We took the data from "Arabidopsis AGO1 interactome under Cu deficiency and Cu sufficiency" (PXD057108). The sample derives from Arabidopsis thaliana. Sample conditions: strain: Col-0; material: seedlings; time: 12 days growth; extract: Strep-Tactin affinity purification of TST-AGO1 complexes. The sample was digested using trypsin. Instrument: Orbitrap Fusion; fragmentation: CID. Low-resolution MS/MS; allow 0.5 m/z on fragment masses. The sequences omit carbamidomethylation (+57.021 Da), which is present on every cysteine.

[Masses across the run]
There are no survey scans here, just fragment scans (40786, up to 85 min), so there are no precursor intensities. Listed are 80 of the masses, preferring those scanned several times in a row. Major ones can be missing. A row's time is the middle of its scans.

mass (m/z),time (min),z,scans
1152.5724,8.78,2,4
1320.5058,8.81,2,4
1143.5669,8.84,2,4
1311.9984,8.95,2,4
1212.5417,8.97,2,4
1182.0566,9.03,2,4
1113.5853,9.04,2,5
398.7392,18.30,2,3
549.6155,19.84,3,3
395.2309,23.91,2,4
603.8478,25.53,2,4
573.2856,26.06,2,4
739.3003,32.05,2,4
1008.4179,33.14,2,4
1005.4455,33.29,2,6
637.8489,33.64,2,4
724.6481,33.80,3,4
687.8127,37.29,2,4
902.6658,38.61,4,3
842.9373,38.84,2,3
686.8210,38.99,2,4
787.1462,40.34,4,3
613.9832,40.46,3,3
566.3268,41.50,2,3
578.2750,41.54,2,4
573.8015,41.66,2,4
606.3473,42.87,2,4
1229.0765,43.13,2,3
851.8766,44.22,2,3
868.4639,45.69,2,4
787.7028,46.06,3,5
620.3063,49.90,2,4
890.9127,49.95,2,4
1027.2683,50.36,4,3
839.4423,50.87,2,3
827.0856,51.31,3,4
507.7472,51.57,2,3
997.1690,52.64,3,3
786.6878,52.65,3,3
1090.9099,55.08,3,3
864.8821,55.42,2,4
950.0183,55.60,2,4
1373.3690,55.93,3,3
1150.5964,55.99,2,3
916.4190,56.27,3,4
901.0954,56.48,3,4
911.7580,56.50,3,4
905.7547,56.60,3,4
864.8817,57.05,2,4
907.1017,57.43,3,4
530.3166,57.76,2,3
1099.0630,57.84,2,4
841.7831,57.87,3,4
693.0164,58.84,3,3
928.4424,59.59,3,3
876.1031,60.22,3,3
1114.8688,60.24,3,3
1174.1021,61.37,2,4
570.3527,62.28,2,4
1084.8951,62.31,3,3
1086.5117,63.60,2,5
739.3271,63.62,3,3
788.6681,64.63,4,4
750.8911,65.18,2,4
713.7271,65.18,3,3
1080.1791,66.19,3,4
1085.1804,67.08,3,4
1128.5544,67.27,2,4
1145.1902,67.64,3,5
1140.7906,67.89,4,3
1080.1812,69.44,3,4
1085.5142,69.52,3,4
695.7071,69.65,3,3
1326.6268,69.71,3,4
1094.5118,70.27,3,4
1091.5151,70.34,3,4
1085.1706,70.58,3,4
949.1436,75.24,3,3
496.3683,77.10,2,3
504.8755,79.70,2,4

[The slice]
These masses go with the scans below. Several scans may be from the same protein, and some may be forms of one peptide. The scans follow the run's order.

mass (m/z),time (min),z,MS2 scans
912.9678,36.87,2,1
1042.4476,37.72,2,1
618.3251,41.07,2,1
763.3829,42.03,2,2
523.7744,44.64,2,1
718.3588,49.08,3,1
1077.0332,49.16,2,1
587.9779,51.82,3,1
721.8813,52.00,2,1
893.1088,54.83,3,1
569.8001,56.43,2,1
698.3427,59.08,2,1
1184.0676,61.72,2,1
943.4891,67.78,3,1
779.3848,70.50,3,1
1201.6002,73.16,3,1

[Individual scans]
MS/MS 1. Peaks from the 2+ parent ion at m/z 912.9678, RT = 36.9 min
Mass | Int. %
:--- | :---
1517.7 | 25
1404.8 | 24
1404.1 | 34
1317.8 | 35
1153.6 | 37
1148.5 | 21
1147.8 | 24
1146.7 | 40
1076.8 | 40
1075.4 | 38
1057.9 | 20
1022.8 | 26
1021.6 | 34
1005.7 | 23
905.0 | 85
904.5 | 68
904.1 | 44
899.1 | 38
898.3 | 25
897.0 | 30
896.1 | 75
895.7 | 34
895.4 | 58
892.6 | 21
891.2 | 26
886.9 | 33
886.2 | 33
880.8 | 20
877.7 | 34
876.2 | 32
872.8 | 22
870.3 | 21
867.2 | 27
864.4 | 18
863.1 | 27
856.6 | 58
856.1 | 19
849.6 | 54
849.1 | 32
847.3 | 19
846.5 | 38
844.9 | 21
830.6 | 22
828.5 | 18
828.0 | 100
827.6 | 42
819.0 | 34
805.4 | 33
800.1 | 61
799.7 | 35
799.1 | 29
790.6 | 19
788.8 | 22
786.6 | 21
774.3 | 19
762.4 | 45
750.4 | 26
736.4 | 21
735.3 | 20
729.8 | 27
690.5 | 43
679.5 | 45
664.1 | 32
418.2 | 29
Candidate: NGHLSGLASALNSQGPSSK
Match probability: 90%
Peak labels: 418.2 (y4); 679.5 (b7); 690.5 (y7); 750.4 (b8); 786.6 (y8-H2O); 827.6 (y17++); 856.1 (y18++); 904.1 (p-H2O++); 1021.6 (b11); 1022.8 (b11 isotope); 1075.4 (y11); 1146.7 (y12); 1147.8 (y12 isotope); 1404.1 (y15)

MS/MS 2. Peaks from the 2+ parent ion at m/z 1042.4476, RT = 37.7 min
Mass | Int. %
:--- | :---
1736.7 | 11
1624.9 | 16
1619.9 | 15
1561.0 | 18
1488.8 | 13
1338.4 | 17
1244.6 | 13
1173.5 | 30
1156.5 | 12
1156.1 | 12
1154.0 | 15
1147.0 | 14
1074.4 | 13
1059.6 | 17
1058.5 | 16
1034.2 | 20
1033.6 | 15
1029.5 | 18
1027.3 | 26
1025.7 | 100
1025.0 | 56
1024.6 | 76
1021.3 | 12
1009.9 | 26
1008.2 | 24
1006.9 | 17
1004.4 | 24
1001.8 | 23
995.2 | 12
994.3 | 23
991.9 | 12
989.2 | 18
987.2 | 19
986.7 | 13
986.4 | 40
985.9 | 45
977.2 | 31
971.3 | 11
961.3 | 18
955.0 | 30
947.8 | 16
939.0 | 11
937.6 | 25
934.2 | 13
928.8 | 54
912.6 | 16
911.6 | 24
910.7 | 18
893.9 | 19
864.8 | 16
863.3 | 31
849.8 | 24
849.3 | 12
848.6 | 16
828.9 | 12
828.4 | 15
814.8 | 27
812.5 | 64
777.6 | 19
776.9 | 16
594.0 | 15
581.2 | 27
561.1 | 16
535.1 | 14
Candidate: EHEESNNADFVTDYTNAK
Match probability: 90%
Peak labels: 812.5 (y7); 911.6 (y8); 912.6 (y8 isotope); 934.2 (b16++); 1033.6 (p-H2O++); 1156.5 (b10-NH3); 1173.5 (b10 or y10); 1244.6 (y11); 1488.8 (b13)

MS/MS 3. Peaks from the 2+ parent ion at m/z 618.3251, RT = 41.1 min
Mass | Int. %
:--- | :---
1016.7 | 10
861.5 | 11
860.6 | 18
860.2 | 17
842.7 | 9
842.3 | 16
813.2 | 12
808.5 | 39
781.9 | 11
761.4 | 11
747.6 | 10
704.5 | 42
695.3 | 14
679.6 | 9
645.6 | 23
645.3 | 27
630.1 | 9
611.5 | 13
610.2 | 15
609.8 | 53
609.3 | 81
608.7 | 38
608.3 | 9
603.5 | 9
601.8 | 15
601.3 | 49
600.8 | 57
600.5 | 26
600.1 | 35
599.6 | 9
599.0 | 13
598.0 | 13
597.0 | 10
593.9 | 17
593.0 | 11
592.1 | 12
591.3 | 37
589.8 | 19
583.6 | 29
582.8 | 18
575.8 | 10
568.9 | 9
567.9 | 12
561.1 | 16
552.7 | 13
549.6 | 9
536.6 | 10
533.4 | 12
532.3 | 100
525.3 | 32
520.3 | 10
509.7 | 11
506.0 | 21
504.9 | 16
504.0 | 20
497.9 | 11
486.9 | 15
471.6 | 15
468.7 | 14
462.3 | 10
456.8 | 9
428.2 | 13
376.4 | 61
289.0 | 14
Candidate: ADLQYIGVSNR
Match probability: 99%
Peak labels: 376.4 (y3); 428.2 (b4); 525.3 (y9++); 532.3 (y5); 533.4 (y5 isotope); 591.3 (b5); 609.3 (p-H2O++); 645.3 (y6); 704.5 (b6); 761.4 (b7); 808.5 (y7); 860.6 (b8); 861.5 (b8 isotope)

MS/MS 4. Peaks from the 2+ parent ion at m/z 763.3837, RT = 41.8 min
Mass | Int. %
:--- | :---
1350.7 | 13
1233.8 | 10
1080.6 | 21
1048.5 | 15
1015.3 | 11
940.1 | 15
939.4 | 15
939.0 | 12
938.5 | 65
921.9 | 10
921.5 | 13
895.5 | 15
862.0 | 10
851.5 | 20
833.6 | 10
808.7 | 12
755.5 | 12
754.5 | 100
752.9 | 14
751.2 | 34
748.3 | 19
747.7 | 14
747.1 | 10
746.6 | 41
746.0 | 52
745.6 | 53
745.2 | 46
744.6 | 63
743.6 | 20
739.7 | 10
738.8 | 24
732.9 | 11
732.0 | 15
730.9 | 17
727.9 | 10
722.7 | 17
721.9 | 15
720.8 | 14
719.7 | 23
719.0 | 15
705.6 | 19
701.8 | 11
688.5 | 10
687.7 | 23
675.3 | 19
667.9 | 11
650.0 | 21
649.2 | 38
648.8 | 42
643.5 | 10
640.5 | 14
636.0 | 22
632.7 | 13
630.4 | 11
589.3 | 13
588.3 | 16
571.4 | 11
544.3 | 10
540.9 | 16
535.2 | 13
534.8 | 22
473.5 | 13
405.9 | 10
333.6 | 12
Candidate: SANDTVSGTFNVVSK
Match probability: 90%
Peak labels: 571.4 (b6-NH3); 588.3 (b6); 675.3 (b7); 754.5 (p-H2O++); 851.5 (y8); 921.5 (y9-NH3); 938.5 (y9); 1350.7 (y13-NH3)

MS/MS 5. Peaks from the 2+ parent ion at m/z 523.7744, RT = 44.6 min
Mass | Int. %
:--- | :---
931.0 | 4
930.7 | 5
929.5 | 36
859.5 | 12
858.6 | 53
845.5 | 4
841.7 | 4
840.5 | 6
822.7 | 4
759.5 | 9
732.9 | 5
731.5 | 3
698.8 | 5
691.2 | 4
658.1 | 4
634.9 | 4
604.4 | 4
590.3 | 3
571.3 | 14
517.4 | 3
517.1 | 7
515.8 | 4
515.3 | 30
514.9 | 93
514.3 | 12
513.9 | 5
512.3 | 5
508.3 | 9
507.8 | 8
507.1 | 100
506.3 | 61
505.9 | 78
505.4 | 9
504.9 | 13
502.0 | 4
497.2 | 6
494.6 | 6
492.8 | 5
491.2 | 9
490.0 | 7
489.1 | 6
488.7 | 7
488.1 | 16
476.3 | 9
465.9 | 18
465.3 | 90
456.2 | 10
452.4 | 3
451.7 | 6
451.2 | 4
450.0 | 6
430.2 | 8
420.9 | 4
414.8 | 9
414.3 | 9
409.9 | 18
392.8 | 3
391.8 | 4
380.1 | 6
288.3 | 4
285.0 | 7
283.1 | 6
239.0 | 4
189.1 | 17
Candidate: EALEQSTVAV
Match probability: 98%
Peak labels: 189.1 (y2); 288.3 (y3); 476.3 (y5); 514.9 (p-H2O++); 571.3 (b5); 604.4 (y6); 759.5 (b7); 840.5 (b8-H2O); 858.6 (b8); 859.5 (b8 isotope); 929.5 (b9); 930.7 (b9 isotope)

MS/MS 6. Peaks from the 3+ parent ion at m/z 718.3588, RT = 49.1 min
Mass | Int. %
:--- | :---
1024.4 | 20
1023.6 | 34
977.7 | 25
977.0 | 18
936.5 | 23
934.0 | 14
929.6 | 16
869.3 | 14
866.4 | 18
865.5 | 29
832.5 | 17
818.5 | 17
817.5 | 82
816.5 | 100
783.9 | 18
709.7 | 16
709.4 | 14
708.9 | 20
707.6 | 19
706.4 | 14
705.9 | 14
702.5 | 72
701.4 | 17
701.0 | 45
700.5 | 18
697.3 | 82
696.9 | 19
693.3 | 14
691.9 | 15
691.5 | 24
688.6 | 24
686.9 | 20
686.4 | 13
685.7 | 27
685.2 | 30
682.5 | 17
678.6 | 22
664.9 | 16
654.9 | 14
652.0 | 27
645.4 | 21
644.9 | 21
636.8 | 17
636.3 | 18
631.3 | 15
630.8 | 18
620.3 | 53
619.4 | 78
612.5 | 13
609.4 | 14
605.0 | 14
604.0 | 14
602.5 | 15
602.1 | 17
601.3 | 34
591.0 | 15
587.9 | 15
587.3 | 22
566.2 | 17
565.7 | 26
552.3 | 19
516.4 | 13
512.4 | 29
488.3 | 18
Candidate: TKNFPEAENVSAYDGLELR
Match probability: 90%
Peak labels: 512.4 (y9++ or y4-H2O); 516.4 (b9++); 587.3 (y5); 609.4 (b11++); 644.9 (b12++); 702.5 (y6); 865.5 (y7); 866.4 (y7 isotope); 936.5 (y8); 1023.6 (y9); 1024.4 (y9 isotope)

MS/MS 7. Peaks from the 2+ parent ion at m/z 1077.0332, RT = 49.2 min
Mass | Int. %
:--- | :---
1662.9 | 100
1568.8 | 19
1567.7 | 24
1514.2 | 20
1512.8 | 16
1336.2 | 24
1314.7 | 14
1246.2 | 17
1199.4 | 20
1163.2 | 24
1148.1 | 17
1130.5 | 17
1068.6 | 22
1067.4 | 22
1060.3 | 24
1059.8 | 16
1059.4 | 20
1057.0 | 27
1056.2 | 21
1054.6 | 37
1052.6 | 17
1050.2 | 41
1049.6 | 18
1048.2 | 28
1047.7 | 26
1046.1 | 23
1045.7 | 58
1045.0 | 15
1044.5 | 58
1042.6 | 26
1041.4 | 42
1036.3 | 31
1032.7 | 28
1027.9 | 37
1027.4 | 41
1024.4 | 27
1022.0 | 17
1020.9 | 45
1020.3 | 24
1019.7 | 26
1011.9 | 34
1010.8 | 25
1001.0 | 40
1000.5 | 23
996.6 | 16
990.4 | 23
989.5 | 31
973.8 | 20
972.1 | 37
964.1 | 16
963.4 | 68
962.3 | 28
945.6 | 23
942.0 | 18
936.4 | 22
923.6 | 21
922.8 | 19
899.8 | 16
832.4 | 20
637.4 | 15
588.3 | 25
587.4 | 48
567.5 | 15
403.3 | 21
Candidate: TKNFPEAENVSAYDGLELR
Match probability: 90%
Peak labels: 587.4 (y5); 936.4 (y8); 1130.5 (b10); 1662.9 (y15)

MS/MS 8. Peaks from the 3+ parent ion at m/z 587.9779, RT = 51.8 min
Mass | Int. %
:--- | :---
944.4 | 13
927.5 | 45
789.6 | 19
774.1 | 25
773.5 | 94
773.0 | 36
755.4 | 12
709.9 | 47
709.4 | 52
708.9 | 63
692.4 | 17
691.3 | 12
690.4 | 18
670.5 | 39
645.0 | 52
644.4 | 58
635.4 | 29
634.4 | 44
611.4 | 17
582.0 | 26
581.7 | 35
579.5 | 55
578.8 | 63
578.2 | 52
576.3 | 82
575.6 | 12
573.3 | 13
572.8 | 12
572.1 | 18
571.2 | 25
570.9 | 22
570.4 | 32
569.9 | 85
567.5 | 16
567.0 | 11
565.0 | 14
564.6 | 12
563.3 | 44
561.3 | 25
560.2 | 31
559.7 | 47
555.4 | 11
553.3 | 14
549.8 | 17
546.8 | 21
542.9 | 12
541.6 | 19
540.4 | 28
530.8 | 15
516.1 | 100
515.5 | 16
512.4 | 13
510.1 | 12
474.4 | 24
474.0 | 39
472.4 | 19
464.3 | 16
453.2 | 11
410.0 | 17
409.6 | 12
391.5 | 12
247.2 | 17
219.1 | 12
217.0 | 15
Candidate: DTQEVKLEQGIEMLK via the M+1 peak
Match probability: 99%
Peak labels: 217.0 (b2); 410.0 (y7++); 472.4 (b8++); 474.0 (b4 or y8++); 530.8 (y9++); 565.0 (b10++); 581.7 (p-H2O+++); 644.4 (y11++); 690.4 (y6); 708.9 (y12++); 773.0 (y13++)

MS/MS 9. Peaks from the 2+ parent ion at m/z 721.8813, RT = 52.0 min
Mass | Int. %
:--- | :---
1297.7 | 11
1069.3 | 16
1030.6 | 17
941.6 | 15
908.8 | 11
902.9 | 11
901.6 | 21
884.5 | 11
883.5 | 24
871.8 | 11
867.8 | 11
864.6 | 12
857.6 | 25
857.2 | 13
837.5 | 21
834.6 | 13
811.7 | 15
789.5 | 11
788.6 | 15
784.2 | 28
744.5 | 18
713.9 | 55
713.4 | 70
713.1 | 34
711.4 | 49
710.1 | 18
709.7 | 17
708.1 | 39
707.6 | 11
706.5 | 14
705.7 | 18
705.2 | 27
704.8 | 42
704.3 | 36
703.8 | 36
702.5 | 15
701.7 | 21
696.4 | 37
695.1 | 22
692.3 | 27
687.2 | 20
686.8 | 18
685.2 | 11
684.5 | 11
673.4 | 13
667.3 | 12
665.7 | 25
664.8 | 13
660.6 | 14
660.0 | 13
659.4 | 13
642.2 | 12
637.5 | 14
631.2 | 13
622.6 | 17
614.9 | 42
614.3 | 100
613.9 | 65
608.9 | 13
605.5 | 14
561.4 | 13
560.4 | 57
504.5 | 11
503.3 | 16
Candidate: DTPVELEVGQSLR
Match probability: 99%
Peak labels: 503.3 (y4); 560.4 (y5); 561.4 (y5 isotope); 614.3 (y11++); 659.4 (y6); 713.1 (p-H2O++); 784.2 (b7); 788.6 (y7); 883.5 (b8); 884.5 (b8 isotope); 901.6 (y8); 1030.6 (y9)

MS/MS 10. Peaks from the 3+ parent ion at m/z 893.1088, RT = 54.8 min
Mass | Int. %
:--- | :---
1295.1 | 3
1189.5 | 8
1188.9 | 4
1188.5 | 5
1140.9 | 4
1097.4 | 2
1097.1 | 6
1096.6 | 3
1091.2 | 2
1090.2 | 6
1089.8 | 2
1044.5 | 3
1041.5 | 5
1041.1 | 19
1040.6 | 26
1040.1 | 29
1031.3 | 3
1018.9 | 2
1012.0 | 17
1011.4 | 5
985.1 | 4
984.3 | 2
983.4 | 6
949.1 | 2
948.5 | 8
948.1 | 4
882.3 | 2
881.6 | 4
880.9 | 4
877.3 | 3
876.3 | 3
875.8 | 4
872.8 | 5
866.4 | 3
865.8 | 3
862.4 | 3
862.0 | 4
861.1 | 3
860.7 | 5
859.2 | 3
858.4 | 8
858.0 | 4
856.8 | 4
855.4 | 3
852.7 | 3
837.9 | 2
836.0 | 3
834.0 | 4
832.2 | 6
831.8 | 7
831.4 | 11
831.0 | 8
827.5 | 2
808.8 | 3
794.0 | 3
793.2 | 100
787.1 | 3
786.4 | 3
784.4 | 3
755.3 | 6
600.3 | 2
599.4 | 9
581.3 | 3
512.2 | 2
Candidate: VSDPSLGGAYNGTFDILNEQNRGPR
Match probability: 90%
Peak labels: 599.4 (y5 or b6); 784.4 (b9); 793.2 (y22+++); 831.4 (y23+++); 1040.1 (y19++ or b20++)

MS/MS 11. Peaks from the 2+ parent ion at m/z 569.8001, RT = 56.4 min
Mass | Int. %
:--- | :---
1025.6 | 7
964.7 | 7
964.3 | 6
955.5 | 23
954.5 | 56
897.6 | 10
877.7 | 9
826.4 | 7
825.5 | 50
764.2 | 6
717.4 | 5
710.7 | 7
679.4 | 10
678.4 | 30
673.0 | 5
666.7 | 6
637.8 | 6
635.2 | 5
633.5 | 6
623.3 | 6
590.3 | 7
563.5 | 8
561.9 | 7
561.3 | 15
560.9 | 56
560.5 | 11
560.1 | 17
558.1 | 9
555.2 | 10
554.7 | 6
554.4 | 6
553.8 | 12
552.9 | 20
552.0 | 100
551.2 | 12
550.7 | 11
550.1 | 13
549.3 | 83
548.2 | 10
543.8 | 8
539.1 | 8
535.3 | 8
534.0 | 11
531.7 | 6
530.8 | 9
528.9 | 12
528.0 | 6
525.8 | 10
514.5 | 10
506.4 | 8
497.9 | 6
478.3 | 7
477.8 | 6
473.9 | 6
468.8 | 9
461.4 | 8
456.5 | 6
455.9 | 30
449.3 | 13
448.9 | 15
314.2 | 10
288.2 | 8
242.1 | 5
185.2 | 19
Candidate: IAEFENFLR
Match probability: 99%
Peak labels: 185.2 (b2); 288.2 (y2); 314.2 (b3); 461.4 (b4); 468.8 (y7-H2O++); 477.8 (y7++); 549.3 (y4); 550.1 (y4 isotope); 560.9 (p-H2O++); 590.3 (b5); 678.4 (y5); 679.4 (y5 isotope); 825.5 (y6); 826.4 (y6 isotope); 954.5 (y7); 955.5 (y7 isotope); 1025.6 (y8)

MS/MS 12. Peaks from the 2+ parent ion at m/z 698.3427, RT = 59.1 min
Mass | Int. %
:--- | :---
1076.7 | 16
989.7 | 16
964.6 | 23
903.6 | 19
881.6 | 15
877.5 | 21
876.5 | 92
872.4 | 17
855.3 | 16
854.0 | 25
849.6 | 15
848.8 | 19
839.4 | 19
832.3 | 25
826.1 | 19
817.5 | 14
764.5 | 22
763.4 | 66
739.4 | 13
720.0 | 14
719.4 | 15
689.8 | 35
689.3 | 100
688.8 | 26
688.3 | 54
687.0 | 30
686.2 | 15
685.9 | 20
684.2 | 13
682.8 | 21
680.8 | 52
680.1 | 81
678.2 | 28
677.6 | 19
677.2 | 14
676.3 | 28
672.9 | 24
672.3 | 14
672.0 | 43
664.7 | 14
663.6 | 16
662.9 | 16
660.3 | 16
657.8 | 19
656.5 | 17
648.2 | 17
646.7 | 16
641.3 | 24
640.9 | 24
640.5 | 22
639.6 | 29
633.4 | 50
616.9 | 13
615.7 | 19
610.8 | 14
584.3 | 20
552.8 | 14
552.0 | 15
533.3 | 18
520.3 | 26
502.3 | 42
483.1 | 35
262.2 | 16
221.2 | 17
Candidate: DGFSLIDDTAVSR
Match probability: 99%
Peak labels: 262.2 (y2); 502.3 (b5-H2O); 520.3 (b5); 533.3 (y5); 633.4 (b6); 689.3 (p-H2O++); 763.4 (y7); 764.5 (y7 isotope); 876.5 (y8); 877.5 (y8 isotope); 989.7 (y9); 1076.7 (y10)

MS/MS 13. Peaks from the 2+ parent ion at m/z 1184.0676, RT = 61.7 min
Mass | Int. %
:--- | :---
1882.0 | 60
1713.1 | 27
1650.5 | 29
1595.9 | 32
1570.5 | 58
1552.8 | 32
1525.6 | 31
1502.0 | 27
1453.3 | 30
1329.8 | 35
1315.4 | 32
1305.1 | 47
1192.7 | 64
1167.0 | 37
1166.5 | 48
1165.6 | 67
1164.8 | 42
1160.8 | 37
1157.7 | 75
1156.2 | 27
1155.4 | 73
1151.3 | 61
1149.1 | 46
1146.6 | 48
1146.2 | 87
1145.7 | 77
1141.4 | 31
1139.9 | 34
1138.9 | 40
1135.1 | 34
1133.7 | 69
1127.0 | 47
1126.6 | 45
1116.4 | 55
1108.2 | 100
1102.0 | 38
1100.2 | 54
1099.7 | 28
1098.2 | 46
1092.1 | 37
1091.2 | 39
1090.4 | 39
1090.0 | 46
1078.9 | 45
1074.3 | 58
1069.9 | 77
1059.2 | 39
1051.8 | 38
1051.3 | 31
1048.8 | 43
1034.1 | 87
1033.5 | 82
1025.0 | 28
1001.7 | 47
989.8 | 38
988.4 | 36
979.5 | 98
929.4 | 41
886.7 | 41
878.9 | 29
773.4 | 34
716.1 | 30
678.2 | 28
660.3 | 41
Candidate: VSDPSLGGAYNGTFDILNEQNR
Match probability: 90%
Peak labels: 660.3 (y5); 773.4 (y6); 886.7 (y7); 929.4 (b10-H2O); 1001.7 (y8); 1033.5 (y19++); 1091.2 (y20++); 1882.0 (y17)

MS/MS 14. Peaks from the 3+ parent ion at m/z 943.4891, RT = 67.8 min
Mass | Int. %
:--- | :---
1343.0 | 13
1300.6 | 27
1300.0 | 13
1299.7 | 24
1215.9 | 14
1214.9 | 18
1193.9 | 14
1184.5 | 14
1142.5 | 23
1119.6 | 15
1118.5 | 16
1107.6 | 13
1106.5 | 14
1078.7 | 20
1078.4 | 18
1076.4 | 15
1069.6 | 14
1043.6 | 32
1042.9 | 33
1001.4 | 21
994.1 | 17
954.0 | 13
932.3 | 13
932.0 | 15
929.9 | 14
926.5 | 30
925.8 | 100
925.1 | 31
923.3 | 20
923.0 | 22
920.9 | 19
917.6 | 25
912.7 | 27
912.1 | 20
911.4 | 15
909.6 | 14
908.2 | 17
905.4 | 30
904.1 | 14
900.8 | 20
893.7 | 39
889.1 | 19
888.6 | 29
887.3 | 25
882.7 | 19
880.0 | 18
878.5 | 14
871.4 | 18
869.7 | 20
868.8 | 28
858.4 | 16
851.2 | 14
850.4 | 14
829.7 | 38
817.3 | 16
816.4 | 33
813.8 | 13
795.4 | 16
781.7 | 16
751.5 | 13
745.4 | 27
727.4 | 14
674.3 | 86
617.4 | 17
Candidate: LTNGATEEPVAEMGTSGIILVAGATGGVGR
Match probability: 60%
Peak labels: 617.4 (y7); 674.3 (y8); 727.4 (y9-H2O); 745.4 (y9); 751.5 (b15++); 816.4 (b8); 817.3 (b8 isotope); 880.0 (b18++); 1042.9 (b21++); 1106.5 (b23++)

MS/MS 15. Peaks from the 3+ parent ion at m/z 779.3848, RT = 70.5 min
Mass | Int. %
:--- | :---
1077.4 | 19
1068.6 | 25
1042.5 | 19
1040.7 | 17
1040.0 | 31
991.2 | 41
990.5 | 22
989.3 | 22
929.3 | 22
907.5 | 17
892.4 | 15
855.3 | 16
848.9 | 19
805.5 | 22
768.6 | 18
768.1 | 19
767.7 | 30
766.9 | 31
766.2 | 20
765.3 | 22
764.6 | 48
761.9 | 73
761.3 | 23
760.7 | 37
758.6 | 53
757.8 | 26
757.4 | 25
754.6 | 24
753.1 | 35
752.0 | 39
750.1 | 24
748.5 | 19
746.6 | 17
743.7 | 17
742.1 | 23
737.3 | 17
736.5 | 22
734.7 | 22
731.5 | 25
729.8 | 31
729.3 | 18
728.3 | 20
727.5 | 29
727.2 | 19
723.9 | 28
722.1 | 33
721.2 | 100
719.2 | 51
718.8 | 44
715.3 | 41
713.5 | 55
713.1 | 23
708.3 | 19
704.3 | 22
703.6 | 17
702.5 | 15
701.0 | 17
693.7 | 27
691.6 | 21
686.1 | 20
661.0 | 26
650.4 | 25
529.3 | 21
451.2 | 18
Candidate: unknown

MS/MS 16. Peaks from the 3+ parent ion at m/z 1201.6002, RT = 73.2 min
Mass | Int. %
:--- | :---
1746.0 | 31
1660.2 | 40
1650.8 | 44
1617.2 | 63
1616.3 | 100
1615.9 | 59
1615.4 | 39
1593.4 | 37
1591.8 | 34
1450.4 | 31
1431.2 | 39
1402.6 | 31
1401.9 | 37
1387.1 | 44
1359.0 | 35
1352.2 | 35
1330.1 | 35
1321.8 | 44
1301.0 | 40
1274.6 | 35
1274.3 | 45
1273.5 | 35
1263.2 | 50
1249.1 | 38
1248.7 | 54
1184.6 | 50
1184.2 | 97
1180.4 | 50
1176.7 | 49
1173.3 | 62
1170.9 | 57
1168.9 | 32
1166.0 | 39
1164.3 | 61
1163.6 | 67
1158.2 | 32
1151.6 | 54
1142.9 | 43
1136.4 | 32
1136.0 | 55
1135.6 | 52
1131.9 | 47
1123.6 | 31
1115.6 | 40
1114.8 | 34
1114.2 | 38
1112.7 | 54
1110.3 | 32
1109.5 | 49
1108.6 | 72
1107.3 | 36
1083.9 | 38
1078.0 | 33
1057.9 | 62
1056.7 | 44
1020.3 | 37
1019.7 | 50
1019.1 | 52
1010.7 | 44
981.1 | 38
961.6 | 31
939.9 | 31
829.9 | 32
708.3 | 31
Candidate: none found

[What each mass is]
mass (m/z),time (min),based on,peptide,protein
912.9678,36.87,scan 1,NGHLSGLASALNSQGPSSK,ML5
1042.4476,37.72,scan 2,EHEESNNADFVTDYTNAK,YTH domain-containing family protein (A0A384LL64)
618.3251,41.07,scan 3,ADLQYIGVSNR,Snurportin-1 (Q93ZD6)
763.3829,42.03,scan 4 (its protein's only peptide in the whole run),SANDTVSGTFNVVSK,hypothetical protein (A0A7G2FMX3) (rests on one peptide)
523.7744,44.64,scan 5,EALEQSTVAV,F28A21.220
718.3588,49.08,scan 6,TKNFPEAENVSAYDGLELR,F28A21.220
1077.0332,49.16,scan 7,TKNFPEAENVSAYDGLELR,F28A21.220
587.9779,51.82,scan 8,DTQEVKLEQGIEMLK via the M+1 peak,YTH domain-containing family protein (A0A384LL64)
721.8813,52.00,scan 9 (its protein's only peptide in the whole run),DTPVELEVGQSLR,At5g47790 (rests on one peptide)
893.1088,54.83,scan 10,VSDPSLGGAYNGTFDILNEQNRGPR,YTH domain-containing family protein (A0A384LL64)
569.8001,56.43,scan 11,IAEFENFLR,CG1
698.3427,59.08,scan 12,DGFSLIDDTAVSR,ML5
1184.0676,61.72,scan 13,VSDPSLGGAYNGTFDILNEQNR,YTH domain-containing family protein (A0A384LL64)
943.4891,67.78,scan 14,LTNGATEEPVAEMGTSGIILVAGATGGVGR (uncertain),"F28A21.220, if the peptide is right"
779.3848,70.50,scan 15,not assigned,-
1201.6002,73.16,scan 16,not assigned,-

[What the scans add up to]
- Scans 1 and 12: 2 peptides of Protein MEI2-like 5 (ML5, Q8VWF5). These scans cover residues 50-62 and 394-412 of its 800 residues.
- Scans 2, 8, 10 and 13: 4 peptides of YTH domain-containing family protein (At3g13060, A0A384LL64). These scans cover residues 330-354, 382-399 and 519-533 of its 634 residues.
- Scans 5, 6 and 7: 2 peptides of Uncharacterized protein AT4g18810 (F28A21.220, Q9SN34). These scans cover residues 309-327 and 612-621 of its 621 residues. Scan 14 may belong here too.